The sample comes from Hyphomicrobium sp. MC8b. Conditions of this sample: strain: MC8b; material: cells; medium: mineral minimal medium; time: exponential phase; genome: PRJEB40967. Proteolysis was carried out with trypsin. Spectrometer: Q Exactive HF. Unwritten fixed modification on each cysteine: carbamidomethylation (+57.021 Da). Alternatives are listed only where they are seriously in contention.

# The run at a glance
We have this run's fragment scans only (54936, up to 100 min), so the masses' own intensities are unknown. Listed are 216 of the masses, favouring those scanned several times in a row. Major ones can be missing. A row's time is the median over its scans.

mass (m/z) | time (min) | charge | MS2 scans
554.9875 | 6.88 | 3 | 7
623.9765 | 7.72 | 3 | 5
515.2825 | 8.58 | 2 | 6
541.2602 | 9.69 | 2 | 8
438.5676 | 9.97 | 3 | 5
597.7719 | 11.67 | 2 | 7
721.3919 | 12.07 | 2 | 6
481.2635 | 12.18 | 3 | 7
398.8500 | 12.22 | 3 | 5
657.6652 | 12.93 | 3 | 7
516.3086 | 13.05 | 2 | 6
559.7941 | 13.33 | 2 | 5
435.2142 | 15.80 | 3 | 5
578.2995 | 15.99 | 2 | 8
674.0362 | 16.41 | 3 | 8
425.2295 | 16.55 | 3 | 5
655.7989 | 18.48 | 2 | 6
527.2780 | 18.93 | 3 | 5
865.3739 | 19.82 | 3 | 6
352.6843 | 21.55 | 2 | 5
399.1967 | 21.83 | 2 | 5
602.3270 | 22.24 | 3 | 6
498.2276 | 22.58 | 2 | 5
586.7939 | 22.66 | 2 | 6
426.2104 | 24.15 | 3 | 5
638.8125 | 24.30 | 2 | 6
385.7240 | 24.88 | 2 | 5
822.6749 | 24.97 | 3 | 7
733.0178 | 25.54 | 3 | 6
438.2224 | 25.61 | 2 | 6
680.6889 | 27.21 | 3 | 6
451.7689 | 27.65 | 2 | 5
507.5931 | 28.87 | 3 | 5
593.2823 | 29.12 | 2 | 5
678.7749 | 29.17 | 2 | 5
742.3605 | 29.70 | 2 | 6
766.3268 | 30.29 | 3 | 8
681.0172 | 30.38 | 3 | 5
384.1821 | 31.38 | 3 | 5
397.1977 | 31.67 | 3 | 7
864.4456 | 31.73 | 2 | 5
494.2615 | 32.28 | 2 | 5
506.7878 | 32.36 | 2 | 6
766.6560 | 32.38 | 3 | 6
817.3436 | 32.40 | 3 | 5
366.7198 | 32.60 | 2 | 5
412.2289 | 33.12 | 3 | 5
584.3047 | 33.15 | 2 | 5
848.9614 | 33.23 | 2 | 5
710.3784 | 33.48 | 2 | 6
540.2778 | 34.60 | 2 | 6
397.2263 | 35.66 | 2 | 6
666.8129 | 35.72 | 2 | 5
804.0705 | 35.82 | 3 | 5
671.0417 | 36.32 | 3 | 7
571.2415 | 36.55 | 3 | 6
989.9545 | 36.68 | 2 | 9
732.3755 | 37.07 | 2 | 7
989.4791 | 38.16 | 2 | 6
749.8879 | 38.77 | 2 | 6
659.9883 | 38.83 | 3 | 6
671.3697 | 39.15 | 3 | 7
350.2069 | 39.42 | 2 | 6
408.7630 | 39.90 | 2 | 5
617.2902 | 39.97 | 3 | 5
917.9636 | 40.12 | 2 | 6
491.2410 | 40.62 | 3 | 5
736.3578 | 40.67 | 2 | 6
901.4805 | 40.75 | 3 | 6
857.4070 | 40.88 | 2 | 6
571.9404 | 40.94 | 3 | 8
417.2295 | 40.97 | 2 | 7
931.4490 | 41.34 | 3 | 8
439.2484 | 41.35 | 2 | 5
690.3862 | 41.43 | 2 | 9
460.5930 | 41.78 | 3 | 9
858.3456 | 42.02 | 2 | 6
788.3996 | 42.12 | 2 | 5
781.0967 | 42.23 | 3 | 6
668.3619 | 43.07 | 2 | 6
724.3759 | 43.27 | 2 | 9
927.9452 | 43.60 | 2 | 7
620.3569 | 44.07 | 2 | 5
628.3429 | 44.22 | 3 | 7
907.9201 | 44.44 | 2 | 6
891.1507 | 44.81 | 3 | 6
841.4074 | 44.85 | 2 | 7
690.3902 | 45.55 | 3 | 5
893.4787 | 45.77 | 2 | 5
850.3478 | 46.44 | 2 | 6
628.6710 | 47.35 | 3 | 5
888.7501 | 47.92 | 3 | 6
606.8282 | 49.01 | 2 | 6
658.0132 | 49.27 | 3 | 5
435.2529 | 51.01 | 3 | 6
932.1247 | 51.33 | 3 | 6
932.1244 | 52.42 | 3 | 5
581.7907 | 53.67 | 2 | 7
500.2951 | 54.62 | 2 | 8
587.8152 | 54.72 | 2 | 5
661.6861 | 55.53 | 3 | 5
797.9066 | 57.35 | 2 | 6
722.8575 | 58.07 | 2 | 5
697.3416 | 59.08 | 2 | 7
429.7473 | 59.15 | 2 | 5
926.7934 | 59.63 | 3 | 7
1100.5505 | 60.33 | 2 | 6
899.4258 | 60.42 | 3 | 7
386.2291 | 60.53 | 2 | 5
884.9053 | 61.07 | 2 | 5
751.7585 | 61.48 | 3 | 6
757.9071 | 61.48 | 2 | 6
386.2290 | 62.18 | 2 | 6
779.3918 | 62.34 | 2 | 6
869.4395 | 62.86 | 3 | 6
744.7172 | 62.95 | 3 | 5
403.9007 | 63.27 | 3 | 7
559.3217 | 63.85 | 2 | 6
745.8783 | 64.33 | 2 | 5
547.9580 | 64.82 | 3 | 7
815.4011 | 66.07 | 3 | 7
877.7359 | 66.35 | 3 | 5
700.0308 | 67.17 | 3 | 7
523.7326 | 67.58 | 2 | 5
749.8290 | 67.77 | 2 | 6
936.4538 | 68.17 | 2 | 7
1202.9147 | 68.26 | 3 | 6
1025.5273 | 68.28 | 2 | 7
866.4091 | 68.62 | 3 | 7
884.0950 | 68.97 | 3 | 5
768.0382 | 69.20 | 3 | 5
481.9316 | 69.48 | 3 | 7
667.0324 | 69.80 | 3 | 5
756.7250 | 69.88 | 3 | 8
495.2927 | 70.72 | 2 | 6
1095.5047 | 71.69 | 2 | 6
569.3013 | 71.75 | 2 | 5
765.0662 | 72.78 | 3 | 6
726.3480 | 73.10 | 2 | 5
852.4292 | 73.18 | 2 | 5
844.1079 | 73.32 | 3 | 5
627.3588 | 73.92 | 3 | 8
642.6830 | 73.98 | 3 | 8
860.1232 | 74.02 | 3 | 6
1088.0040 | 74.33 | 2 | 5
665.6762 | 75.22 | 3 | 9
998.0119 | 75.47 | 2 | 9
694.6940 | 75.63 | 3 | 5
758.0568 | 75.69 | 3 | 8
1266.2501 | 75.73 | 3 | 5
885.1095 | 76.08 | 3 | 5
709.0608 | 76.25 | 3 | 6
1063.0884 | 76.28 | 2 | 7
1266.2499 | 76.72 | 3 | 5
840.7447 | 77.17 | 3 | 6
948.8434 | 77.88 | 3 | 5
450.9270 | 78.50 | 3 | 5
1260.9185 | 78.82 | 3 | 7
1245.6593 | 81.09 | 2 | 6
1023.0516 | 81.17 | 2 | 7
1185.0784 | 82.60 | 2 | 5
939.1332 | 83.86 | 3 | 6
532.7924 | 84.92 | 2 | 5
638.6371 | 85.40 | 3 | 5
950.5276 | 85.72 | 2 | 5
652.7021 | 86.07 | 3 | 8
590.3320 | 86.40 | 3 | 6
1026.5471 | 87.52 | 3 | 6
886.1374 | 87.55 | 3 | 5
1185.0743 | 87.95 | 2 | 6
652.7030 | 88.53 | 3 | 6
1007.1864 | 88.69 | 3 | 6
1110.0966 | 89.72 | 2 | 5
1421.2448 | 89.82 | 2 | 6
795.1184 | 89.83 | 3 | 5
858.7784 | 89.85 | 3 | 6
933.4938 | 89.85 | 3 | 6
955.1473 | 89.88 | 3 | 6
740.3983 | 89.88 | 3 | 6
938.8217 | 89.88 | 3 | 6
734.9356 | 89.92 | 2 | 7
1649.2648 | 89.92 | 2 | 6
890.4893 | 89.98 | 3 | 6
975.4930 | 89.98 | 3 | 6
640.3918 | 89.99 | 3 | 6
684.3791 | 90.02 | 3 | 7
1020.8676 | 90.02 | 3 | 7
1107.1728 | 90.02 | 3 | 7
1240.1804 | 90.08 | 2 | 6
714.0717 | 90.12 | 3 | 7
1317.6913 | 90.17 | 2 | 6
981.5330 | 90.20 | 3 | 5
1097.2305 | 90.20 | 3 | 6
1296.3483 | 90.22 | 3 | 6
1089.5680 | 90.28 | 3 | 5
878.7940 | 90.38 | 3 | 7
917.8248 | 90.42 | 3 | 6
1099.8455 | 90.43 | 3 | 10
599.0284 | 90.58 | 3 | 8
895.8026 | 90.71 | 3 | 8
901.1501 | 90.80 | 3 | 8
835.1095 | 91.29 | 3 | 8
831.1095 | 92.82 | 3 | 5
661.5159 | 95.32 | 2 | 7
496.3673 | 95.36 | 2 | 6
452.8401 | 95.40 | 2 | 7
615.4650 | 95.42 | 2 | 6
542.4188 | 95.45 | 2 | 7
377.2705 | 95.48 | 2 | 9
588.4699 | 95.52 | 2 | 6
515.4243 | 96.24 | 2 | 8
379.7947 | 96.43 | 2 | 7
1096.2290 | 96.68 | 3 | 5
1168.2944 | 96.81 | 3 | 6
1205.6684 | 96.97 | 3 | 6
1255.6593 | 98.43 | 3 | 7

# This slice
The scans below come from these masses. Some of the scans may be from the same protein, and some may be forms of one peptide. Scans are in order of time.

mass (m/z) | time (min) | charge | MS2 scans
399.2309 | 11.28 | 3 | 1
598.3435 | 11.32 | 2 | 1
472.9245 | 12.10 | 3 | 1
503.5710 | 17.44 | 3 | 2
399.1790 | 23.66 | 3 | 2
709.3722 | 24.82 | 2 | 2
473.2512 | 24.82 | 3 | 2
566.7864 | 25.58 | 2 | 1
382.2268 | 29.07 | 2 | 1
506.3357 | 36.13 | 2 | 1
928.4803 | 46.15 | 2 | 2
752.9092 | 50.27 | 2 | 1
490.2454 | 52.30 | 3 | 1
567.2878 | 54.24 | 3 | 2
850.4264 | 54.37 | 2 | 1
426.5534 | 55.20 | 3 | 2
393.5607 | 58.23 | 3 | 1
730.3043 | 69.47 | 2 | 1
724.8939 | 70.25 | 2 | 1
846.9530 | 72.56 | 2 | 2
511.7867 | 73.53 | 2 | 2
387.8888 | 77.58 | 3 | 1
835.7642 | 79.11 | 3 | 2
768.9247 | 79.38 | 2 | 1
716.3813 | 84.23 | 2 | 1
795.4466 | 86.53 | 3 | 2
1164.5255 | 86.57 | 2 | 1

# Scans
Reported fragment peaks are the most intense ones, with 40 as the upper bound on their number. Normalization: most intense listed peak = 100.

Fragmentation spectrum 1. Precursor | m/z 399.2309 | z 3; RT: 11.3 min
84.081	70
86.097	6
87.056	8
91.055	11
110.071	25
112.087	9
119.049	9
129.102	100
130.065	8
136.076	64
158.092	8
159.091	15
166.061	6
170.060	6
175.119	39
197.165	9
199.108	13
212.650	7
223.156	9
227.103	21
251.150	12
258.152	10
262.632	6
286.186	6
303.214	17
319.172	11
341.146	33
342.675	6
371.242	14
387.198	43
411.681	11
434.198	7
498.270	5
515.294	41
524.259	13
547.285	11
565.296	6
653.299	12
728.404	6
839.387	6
Peak identities:
mz,ion
129.102,y1-H2O
84.081,imm(K-NH3)
515.294,y4
303.214,y2
258.152,y4++
112.087,imm(R-NH3)
87.056,imm(N)
565.296,b5-NH3
86.097,imm(L/I)
286.186,y2-NH3
728.404,y6
498.270,y4-NH3
Putative peptide: KIPENVPDRK
Confidence in the match: probable

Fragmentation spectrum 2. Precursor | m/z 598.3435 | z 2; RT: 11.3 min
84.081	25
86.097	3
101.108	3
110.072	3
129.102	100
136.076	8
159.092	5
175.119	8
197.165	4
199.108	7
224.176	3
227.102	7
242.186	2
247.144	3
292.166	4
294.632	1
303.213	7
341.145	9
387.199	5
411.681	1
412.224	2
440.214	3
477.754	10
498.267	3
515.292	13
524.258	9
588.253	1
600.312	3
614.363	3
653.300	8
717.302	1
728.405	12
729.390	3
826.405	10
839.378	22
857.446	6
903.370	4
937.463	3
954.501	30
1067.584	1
The same neutral mass as scan 1, at another charge and at about the same time. The peaks in common include that scan's y2, y4 and y6.
Peak identities:
mz,ion
129.102,y1-H2O
954.501,y8
84.081,imm(K-NH3)
515.292,y4
728.405,y6
477.754,y8++
341.145,int PEN
303.213,y2
857.446,y7
440.214,int PENV
224.176,b2-H2O
101.108,a1
614.363,y5
498.267,y4-NH3
86.097,imm(L/I)
242.186,b2
1067.584,y9
Putative peptide: KIPENVPDRK
Confidence in the match: confident

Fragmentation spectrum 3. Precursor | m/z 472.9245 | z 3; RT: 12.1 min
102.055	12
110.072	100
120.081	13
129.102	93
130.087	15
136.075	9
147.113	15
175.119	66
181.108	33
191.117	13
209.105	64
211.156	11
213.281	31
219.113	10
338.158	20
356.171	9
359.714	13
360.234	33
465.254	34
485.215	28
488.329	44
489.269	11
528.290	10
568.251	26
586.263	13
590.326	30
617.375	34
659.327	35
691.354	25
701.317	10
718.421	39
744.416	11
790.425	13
Peak identities:
mz,ion
110.072,imm(H)
129.102,y1-H2O
209.105,b2
488.329,y4
718.421,y6
617.375,y5
181.108,a2
485.215,b4
568.251,b5-H2O
338.158,b3-H2O
130.087,y1-NH3
147.113,y1
359.714,y6++
120.081,imm(F)
191.117,int AF-CO
586.263,b5
102.055,imm(E)
219.113,int AF
356.171,b3
Putative peptide: HAFETLTEGKRK
Confidence in the match: confident

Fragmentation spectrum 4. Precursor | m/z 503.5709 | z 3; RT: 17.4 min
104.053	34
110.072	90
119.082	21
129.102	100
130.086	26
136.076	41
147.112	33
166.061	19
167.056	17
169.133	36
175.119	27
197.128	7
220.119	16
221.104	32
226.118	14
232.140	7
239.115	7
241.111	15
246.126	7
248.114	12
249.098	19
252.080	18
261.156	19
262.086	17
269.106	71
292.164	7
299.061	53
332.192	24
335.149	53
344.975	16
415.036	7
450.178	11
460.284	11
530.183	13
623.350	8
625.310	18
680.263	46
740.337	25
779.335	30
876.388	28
Peak identities:
mz,ion
129.102,y1-H2O
110.072,imm(H)
269.106,b2
136.076,imm(Y)
104.053,imm(M)
147.112,y1
130.086,y1-NH3
332.192,y3
261.156,y2
241.111,a2
530.183,b4
460.284,y4
623.350,y5
Putative peptide: MHTCLDQYKANK
Confidence in the match: confident

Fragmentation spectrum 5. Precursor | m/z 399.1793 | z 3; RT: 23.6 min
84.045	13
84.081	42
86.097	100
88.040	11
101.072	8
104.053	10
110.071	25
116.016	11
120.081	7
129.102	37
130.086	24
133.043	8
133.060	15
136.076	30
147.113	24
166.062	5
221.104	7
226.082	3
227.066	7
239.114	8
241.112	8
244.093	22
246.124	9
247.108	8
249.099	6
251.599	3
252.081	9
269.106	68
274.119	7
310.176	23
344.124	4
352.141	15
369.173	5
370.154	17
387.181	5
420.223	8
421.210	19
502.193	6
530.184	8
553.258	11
Against scan 4, this peptide measures about 313.17 Da lighter. Shared peaks include that scan's b2, b4 and y1. Shifted by that mass: that scan's y5 to 310.176 (y2 here).
Peak identities:
mz,ion
86.097,imm(L/I)
269.106,b2
84.081,imm(K-NH3)
129.102,y1-H2O
136.076,imm(Y)
110.071,imm(H)
130.086,y1-NH3
147.113,y1
310.176,y2
244.093,int DQ
421.210,y3-NH3
370.154,b3
352.141,b3-H2O
84.045,imm(Q-NH3)
88.040,imm(D)
553.258,y4
104.053,imm(M)
530.184,b4
241.112,a2
239.114,int HT
101.072,imm(Q)
420.223,y3-H2O
133.043,imm(C(cam))
221.104,int HT-H2O
502.193,a4
Putative peptide: MHTCLDQYK
Confidence in the match: confident

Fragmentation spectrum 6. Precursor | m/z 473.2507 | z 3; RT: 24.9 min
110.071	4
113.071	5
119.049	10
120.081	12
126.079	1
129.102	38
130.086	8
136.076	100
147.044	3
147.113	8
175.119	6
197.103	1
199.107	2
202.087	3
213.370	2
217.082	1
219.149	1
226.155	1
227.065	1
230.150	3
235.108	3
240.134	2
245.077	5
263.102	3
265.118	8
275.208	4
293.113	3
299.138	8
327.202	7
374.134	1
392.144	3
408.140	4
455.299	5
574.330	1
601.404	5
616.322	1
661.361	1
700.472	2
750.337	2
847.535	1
Peak identities:
mz,ion
136.076,imm(Y)
129.102,y1-H2O
120.081,imm(F)
130.086,y1-NH3
147.113,y1
265.118,int YE-CO
299.138,a2
327.202,int KPT
455.299,y4-H2O
245.077,int ED
601.404,y5
275.208,y2
408.140,int YED
293.113,int YE
230.150,int TK
392.144,int EDF
263.102,int DF
235.108,int DF-CO
199.107,int PT
700.472,y6
226.155,int KP
227.065,int ED-H2O
374.134,int EDF-H2O
217.082,int ED-CO
847.535,y7
Putative peptide: YYEDFVKPTKK
Confidence in the match: confident

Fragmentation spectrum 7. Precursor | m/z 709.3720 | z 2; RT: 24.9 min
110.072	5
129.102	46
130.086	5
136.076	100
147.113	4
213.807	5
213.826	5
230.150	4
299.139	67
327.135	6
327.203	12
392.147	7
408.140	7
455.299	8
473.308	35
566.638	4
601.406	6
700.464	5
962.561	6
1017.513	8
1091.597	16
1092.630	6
Same neutral mass as scan 6, in a different charge state and at about the same time. The peaks in common include that scan's y1, y5 and y6.
Peak identities:
mz,ion
136.076,imm(Y)
299.139,a2
129.102,y1-H2O
473.308,y4
1091.597,y9
327.203,int KPT
455.299,y4-H2O
392.147,int EDF
408.140,int YED
327.135,b2
601.406,y5
962.561,y8
700.464,y6
130.086,y1-NH3
147.113,y1
230.150,int TK
Putative peptide: YYEDFVKPTKK
Confidence in the match: confident

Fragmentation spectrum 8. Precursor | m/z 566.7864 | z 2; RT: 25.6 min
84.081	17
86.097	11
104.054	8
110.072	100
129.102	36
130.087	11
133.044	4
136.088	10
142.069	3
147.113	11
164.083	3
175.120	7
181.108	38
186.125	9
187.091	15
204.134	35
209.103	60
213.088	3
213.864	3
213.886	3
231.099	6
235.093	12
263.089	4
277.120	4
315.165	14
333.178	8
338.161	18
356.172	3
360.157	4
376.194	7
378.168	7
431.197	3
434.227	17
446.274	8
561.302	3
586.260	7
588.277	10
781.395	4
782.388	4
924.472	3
Against scan 3, this peptide measures about 284.19 Da lighter. Shared peaks include that scan's b2, b3, b5 and y1. Moved by the same mass: scan 3's y4 to 204.134 (y2 here), y5 to 333.178 (y3 here), y6 to 434.227 (y4 here).
Peak identities:
mz,ion
110.072,imm(H)
209.103,b2
181.108,a2
129.102,y1-H2O
204.134,y2
338.161,b3-H2O
84.081,imm(K-NH3)
434.227,y4
315.165,y3-H2O
147.113,y1
130.087,y1-NH3
86.097,imm(L/I)
186.125,y2-H2O
333.178,y3
586.260,b5
378.168,int FET
231.099,int ET
782.388,b7-H2O
277.120,int FE
360.157,int FET-H2O
356.172,b3
924.472,y8
213.088,int ET-H2O
Putative peptide: HAFETLTEGK
Confidence in the match: confident

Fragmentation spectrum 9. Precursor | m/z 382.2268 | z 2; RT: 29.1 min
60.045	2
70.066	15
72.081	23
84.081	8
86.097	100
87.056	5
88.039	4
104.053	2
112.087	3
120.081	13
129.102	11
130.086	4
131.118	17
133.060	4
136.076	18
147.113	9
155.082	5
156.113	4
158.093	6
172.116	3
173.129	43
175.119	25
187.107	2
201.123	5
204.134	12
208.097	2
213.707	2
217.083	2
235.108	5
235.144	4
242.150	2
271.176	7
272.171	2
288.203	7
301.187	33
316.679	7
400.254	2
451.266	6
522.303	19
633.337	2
Peak identities:
mz,ion
86.097,imm(L/I)
175.119,y1
522.303,y4
136.076,imm(Y)
271.176,y2-NH3
288.203,y2
158.093,y1-NH3
235.108,int YA
112.087,imm(R-NH3)
242.150,b3
633.337,y6-NH3
Putative peptide: LAGYAIR
Confidence in the match: likely

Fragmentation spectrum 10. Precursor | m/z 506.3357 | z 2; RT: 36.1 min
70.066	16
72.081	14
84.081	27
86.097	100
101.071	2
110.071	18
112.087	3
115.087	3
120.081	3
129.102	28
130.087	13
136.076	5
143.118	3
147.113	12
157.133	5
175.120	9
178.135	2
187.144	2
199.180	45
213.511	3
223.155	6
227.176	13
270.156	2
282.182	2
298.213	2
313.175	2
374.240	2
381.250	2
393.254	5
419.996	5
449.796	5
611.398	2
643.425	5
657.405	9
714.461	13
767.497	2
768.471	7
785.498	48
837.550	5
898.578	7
Peak identities:
mz,ion
86.097,imm(L/I)
785.498,y8
199.180,a2
129.102,y1-H2O
84.081,imm(K-NH3)
227.176,b2
714.461,y7
130.087,y1-NH3
147.113,y1
768.471,y8-NH3
898.578,y9
449.796,y9++
393.254,y8++
643.425,y6
112.087,imm(R-NH3)
298.213,b3
374.240,y4
Putative peptide: LLAALRGGIK
Confidence in the match: probable

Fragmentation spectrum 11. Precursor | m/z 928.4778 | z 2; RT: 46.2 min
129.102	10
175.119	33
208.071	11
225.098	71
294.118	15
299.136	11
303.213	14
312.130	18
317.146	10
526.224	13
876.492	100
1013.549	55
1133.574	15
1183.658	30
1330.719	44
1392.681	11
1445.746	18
Peak identities:
mz,ion
876.492,y7
225.098,b2
1013.549,y8
1330.719,y11
175.119,y1
1183.658,y10
312.130,b3
1445.746,y12
294.118,b3-H2O
303.213,y2
526.224,b5
Putative peptide: SHSVDFGIHPSLFEKR
Confidence in the match: confident

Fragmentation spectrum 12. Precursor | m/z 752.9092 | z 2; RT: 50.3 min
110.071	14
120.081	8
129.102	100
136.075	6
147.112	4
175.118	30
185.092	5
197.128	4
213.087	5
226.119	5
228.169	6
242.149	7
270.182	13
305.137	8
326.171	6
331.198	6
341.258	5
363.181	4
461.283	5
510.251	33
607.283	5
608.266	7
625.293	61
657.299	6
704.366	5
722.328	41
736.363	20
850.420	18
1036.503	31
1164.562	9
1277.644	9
Peak identities:
mz,ion
722.328,y6
510.251,y4
1036.503,y8
175.118,y1
850.420,y7
1164.562,y9
1277.644,y10
120.081,imm(F)
228.169,b2
341.258,b3
363.181,y3
Putative peptide: VKLQWKPDFGMR
Confidence in the match: confident

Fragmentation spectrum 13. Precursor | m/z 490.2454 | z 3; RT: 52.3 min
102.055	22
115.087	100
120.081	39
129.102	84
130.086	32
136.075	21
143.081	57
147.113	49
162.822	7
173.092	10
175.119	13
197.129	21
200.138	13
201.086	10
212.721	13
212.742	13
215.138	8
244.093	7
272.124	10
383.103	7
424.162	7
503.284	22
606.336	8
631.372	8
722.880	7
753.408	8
Peak identities: none
Putative peptide: none found

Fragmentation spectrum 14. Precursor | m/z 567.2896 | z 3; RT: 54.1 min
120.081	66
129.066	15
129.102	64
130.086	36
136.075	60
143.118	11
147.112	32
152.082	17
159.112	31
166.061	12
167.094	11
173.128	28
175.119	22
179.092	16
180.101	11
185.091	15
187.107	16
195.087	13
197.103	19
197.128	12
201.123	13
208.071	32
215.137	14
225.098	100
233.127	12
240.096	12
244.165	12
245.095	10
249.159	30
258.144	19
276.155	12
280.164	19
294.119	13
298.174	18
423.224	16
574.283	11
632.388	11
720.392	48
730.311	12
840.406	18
Peak identities:
mz,ion
225.098,b2
120.081,imm(F)
129.102,y1-H2O
720.392,y6
130.086,y1-NH3
147.112,y1
197.103,a2
280.164,int PSL-H2O
258.144,y2-H2O
298.174,int PSL
423.224,y3
294.119,b3-H2O
276.155,y2
730.311,b7
574.283,int PSLFE
Putative peptide: SHSVDFGIHPSLFEK
Confidence in the match: probable

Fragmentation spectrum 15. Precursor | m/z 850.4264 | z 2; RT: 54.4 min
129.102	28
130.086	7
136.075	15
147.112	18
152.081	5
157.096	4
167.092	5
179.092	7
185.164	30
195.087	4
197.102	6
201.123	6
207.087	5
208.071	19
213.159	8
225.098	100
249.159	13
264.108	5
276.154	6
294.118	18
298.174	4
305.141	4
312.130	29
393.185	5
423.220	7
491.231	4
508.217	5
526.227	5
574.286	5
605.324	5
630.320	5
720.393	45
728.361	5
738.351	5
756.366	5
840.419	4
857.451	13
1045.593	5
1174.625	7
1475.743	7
Same neutral mass as scan 14, at another charge and at about the same time. Recurring here: that scan's b2, y1, y2, y3 and y6.
Peak identities:
mz,ion
225.098,b2
720.393,y6
312.130,b3
129.102,y1-H2O
147.112,y1
294.118,b3-H2O
857.451,y7
423.220,y3
1475.743,y13
1174.625,y10
130.086,y1-NH3
201.123,int SL
276.154,y2
197.102,a2
526.227,b5
574.286,int PSLFE
508.217,b5-H2O
605.324,y5-H2O
207.087,b2-H2O
393.185,b4-H2O
840.419,y7-NH3
298.174,int PSL
Putative peptide: SHSVDFGIHPSLFEK
Confidence in the match: confident

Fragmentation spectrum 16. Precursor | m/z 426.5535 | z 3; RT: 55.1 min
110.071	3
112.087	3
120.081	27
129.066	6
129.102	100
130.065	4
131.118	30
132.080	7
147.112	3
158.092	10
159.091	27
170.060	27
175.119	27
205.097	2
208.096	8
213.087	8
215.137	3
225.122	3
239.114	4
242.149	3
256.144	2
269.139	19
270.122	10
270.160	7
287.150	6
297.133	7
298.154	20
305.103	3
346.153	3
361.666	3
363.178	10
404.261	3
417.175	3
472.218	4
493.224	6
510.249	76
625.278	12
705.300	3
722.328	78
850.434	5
Against scan 12, this peptide measures about 227.17 Da lighter. Recurring here: that scan's y1, y3, y4, y6 and y7.
Peak identities:
mz,ion
722.328,y6
510.249,y4
175.119,y1
120.081,imm(F)
159.091,imm(W)
625.278,y5
363.178,y3
158.092,y1-NH3
213.087,int PD
493.224,y4-NH3
850.434,y7
705.300,y6-NH3
346.153,y3-NH3
417.175,int PDFG
112.087,imm(R-NH3)
361.666,y6++
225.122,b2-NH3
242.149,b2
205.097,int FG
Putative peptide: LQWKPDFGMR
Confidence in the match: confident

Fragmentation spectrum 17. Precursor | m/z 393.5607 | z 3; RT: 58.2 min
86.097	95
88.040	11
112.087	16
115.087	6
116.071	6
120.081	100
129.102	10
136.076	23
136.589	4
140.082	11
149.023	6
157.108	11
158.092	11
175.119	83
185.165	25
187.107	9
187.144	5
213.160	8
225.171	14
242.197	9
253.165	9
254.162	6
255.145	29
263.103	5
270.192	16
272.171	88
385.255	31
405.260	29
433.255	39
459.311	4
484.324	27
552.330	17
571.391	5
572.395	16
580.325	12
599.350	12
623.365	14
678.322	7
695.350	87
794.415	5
Peak identities:
mz,ion
120.081,imm(F)
86.097,imm(L/I)
272.171,y2
695.350,b5
175.119,y1
433.255,b3
385.255,y3
255.145,y2-NH3
405.260,a3
484.324,y4
185.165,int VI-CO
136.076,imm(Y)
552.330,a4
270.192,b2
112.087,imm(R-NH3)
580.325,b4
599.350,y5
158.092,y1-NH3
157.108,y1-H2O
88.040,imm(D)
242.197,a2
253.165,b2-NH3
213.160,int VI
678.322,b5-NH3
254.162,y2-H2O
794.415,b6
263.103,int FD
136.589,y2++
Putative peptide: RLYFDVIPR
Confidence in the match: confident

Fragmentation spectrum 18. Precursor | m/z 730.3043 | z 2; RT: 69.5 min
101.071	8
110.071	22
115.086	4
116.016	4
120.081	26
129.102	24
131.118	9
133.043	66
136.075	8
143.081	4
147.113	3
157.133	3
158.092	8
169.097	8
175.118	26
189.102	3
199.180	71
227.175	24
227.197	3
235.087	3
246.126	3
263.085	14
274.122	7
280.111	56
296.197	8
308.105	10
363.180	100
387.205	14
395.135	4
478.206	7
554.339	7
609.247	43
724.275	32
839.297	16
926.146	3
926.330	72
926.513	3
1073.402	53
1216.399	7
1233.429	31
Peak identities:
mz,ion
363.180,y3
926.330,y8
199.180,a2
133.043,imm(C(cam))
280.111,int CF-CO
1073.402,y9
609.247,y5
724.275,y6
1233.429,y10
120.081,imm(F)
175.118,y1
227.175,b2
839.297,y7
387.205,b3
308.105,int CF
158.092,y1-NH3
1216.399,y10-NH3
478.206,y4
274.122,int LC
395.135,int CFS
246.126,int LC-CO
Putative peptide: LLCFSDDMDGMR
Confidence in the match: confident

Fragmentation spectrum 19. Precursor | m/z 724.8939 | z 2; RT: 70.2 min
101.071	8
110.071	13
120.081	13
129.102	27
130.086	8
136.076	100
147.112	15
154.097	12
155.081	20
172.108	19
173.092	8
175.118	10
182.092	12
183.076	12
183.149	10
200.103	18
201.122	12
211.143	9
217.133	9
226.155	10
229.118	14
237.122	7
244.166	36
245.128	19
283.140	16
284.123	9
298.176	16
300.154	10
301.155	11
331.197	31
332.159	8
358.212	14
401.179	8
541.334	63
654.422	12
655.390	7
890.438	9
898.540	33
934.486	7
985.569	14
Peak identities:
mz,ion
136.076,imm(Y)
541.334,y5
244.166,y2
898.540,y8
331.197,y3
129.102,y1-H2O
155.081,int AT-H2O
172.108,a2
245.128,int PF
200.103,b2
298.176,int PIS
283.140,b3-H2O
147.112,y1
985.569,y9
358.212,int PFL
120.081,imm(F)
182.092,b2-H2O
201.122,int IS
183.076,b2-NH3
654.422,y6
183.149,int LP-CO
226.155,y2-H2O
217.133,int PF-CO
284.123,b3-NH3
211.143,int LP
890.438,b8-H2O
332.159,int SPF
101.071,a1
130.086,y1-NH3
173.092,int AT
Putative peptide: QATYSPFLPISPK
Confidence in the match: confident

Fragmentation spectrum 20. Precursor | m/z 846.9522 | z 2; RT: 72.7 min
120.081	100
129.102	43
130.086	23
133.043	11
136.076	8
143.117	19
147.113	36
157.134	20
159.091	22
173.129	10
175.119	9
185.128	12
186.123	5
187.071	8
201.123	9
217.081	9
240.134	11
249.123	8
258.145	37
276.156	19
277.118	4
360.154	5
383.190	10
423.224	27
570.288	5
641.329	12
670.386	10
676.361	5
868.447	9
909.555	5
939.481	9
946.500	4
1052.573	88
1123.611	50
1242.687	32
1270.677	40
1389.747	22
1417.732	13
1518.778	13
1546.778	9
Peak identities:
mz,ion
120.081,imm(F)
1052.573,b10
1123.611,b11
129.102,y1-H2O
1270.677,b12
258.145,y2-H2O
147.113,y1
1242.687,a12
423.224,y3
130.086,y1-NH3
1389.747,a13
157.134,a2
276.156,y2
1417.732,b13
185.128,b2
641.329,y5
173.129,int LS-CO
670.386,b6
383.190,b4-H2O
217.081,int SE
1546.778,b14
201.123,int LS
249.123,int FE-CO
187.071,int DA
570.288,y4
277.118,int FE
Putative peptide: ALSELRAPVDAFFEK
Confidence in the match: confident

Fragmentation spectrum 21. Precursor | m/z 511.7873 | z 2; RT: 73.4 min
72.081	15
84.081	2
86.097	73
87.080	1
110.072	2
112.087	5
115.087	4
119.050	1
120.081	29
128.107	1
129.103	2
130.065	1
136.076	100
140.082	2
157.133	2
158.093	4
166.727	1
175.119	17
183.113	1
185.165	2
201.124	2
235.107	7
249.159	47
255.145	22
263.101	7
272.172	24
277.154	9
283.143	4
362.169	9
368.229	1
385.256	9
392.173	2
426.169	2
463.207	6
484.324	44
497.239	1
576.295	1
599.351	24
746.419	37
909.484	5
Relative to scan 17, this peptide measures about 156.10 Da lighter. Shared peaks include that scan's y1, y2, y3, y4 and y5. Moved by the same mass: that scan's b3 to 277.154 (b2 here).
Peak identities:
mz,ion
136.076,imm(Y)
86.097,imm(L/I)
249.159,a2
484.324,y4
746.419,y6
120.081,imm(F)
272.172,y2
599.351,y5
255.145,y2-NH3
175.119,y1
72.081,imm(V)
385.256,y3
362.169,int FDV
277.154,b2
235.107,int FD-CO
263.101,int FD
909.484,y7
112.087,imm(R-NH3)
158.093,y1-NH3
426.169,int YFD
368.229,y3-NH3
Putative peptide: LYFDVIPR
Confidence in the match: confident

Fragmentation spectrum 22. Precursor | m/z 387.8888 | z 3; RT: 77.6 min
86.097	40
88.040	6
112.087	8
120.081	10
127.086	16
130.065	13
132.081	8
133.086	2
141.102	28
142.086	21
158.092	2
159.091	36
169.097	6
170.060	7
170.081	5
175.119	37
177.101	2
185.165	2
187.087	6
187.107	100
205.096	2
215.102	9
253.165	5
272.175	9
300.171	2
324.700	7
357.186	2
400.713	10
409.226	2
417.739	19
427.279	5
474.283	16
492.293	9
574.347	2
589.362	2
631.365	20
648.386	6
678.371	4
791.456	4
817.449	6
Peak identities:
mz,ion
187.107,a2
86.097,imm(L/I)
175.119,y1
159.091,imm(W)
631.365,y5-NH3
417.739,y6++
474.283,y7++
120.081,imm(F)
272.175,int LW-CO
215.102,b2
112.087,imm(R-NH3)
324.700,y5++
648.386,y5
817.449,y6-NH3
88.040,a1
427.279,y3-NH3
177.101,int GF-CO
205.096,int GF
158.092,y1-NH3
409.226,y6-NH3++
300.171,int LW
574.347,y4-NH3
Putative peptide: DVLWGFLRR
Confidence in the match: likely

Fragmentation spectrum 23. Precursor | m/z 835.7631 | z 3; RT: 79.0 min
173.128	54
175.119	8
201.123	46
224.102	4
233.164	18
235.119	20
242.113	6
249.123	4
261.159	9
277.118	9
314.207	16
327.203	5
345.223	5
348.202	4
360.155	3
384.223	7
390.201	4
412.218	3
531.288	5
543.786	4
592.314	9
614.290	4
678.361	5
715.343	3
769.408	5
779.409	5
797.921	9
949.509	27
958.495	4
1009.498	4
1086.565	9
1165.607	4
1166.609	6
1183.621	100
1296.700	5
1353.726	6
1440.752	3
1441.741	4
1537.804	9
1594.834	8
Peak identities:
mz,ion
1183.621,y11
173.128,a2
201.123,b2
949.509,y9
235.119,int PH
233.164,int LF-CO
314.207,b3
1086.565,y10
797.921,y16++
1537.804,y15
261.159,int LF
592.314,y11++
277.118,int FE
175.119,y1
1594.834,y16
1353.726,y13
242.113,int GPS
1166.609,y11-NH3
779.409,y7
769.408,y15++
345.223,y3
531.288,y5
1296.700,y12
678.361,y6
390.201,y7++
958.495,y19++
249.123,int TF
224.102,int GPS-H2O
543.786,y10++
1165.607,y11-H2O
348.202,int LPH
1440.752,y14
Putative peptide: TVLFETGYGPSGLPHIGTFGEVAR
Confidence in the match: confident

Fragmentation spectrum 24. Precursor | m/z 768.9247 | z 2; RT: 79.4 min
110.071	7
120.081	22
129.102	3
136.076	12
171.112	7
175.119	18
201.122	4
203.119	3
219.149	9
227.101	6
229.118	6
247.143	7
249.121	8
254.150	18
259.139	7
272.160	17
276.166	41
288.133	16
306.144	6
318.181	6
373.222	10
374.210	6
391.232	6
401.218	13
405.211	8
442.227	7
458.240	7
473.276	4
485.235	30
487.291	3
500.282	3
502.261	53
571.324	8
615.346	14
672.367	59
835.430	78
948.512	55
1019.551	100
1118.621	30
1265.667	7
Peak identities:
mz,ion
1019.551,y9
835.430,y7
672.367,y6
948.512,y8
502.261,y4
276.166,y2
485.235,y4-NH3
1118.621,y10
120.081,imm(F)
254.150,b3-H2O
175.119,y1
272.160,b3
288.133,int GTF-H2O
615.346,y5
401.218,b4-H2O
136.076,imm(Y)
219.149,int FV-CO
405.211,y3
249.121,int TF
571.324,b6-H2O
259.139,y2-NH3
171.112,b2
247.143,int FV
318.181,int FVA
306.144,int GTF
227.101,int PE
500.282,b5-H2O
Putative peptide: LGTFVALYGIPETR
Confidence in the match: confident

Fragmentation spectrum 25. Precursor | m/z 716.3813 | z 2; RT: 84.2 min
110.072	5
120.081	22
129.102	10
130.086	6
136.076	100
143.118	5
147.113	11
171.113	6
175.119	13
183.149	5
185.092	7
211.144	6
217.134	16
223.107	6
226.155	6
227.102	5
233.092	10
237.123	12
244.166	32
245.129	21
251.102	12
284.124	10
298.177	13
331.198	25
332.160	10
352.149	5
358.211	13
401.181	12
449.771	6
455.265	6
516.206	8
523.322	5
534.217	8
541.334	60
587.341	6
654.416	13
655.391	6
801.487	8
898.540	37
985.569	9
Against scan 19, the neutral mass is about 17.03 Da lighter. The peaks in common include that scan's y1, y2, y3, y5, y6, y8 and y9.
Peak identities:
mz,ion
136.076,imm(Y)
541.334,y5
898.540,y8
244.166,y2
331.198,y3
120.081,imm(F)
245.129,int PF
217.134,int PF-CO
654.416,y6
298.177,int PIS
358.211,int PFL
251.102,int YS
147.113,y1
129.102,y1-H2O
233.092,int YS-H2O
284.124,b3
332.160,int SPF
985.569,y9
801.487,y7
516.206,b5-H2O
534.217,b5
185.092,int SP
226.155,y2-H2O
455.265,int PFLP
223.107,int YS-CO
211.144,int LP
449.771,y8++
130.086,y1-NH3
183.149,int LP-CO
352.149,int TYS
523.322,y5-H2O
Putative peptide: (-17.03)-QATYSPFLPISPK
Confidence in the match: confident

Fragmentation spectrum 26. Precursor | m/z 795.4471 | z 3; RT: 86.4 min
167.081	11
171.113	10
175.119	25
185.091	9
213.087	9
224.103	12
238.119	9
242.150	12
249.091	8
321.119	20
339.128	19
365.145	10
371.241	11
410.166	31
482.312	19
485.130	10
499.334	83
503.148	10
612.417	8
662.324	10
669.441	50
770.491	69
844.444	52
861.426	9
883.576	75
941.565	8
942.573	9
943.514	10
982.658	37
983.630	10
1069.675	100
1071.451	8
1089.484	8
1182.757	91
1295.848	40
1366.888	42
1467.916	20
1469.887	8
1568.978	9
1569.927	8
Peak identities:
mz,ion
1069.675,y10
1182.757,y11
499.334,y4
883.576,y8
770.491,y7
669.441,y6
1366.888,y13
1295.848,y12
982.658,y9
410.166,b5-H2O
1467.916,y14
482.312,y4-NH3
339.128,b4-H2O
242.150,int AGI
167.081,int PS-H2O
171.113,int GI
1568.978,y15
185.091,int PS
941.565,y18-H2O++
249.091,int M(+15.99)T
1089.484,b12
612.417,y5
Putative peptide: DGPSAGIAM(+15.99)TTAIISVLTGIPVRK
Confidence in the match: confident

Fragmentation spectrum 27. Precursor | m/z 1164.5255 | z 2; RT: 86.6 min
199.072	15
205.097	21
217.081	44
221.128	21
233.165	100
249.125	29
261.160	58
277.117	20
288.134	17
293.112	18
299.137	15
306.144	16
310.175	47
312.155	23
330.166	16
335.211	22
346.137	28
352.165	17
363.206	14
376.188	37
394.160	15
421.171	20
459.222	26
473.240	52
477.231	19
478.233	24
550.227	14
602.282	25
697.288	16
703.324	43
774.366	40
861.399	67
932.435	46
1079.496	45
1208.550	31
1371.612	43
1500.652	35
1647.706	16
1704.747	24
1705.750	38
Peak identities: none
Putative peptide: unidentified

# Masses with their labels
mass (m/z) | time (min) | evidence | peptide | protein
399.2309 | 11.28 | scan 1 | KIPENVPDRK | lysS
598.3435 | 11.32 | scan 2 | KIPENVPDRK | lysS
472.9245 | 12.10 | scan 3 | HAFETLTEGKRK | lysS
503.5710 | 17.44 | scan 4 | MHTCLDQYKANK | Uncharacterized protein (N0BED5)
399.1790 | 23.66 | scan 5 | MHTCLDQYK | Uncharacterized protein (N0BED5)
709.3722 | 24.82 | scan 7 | YYEDFVKPTKK | lysS
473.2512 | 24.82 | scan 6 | YYEDFVKPTKK | lysS
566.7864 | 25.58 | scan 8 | HAFETLTEGK | lysS
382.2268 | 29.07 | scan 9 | LAGYAIR (uncertain) | lysS, if the peptide is right
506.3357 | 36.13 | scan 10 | LLAALRGGIK | lon
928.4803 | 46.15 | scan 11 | SHSVDFGIHPSLFEKR | lon
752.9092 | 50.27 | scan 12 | VKLQWKPDFGMR | lysS
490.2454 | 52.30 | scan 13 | unassigned | -
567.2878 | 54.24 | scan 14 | SHSVDFGIHPSLFEK | lon
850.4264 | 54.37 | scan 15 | SHSVDFGIHPSLFEK | lon
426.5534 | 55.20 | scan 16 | LQWKPDFGMR | lysS
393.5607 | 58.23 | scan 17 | RLYFDVIPR | lysS
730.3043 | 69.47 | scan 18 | LLCFSDDMDGMR | lysS
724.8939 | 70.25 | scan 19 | QATYSPFLPISPK | lysS
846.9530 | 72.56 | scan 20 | ALSELRAPVDAFFEK | -
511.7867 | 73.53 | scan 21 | LYFDVIPR | lysS
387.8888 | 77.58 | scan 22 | DVLWGFLRR (uncertain) | a variant or close relative of lysS, if the peptide is right
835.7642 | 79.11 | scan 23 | TVLFETGYGPSGLPHIGTFGEVAR | lysS
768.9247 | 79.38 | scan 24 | LGTFVALYGIPETR | lysS
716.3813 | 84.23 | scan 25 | (-17.03)-QATYSPFLPISPK | lysS
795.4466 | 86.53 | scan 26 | DGPSAGIAM(+15.99)TTAIISVLTGIPVRK | lon
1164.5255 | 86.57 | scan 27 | unassigned | -

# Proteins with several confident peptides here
- Scans 1, 2, 3, 6, 7, 8, 12, 16, 17, 18, 19, 21, 23, 24 and 25: 12 peptides of Lysine--tRNA ligase (lysS, A0A1I7MXR0, Hyphomicrobium facile). These scans cover residues 42-65, 71-82, 85-106, 190-202, 240-251, 336-344, 433-443 and 523-536 of its 550 residues. Scans 9 and 22 may belong here too.
- Scans 4 and 5: 2 peptides of Uncharacterized protein (HYPDE_33988, N0BED5, Hyphomicrobium denitrificans). These scans cover residues 100-111 of its 138 residues.
- Scans 10, 11, 14, 15 and 26: 4 peptides of Lon protease (lon, N0BBD3, Hyphomicrobium denitrificans). These scans cover residues 651-666, 680-703 and 727-736 of its 808 residues.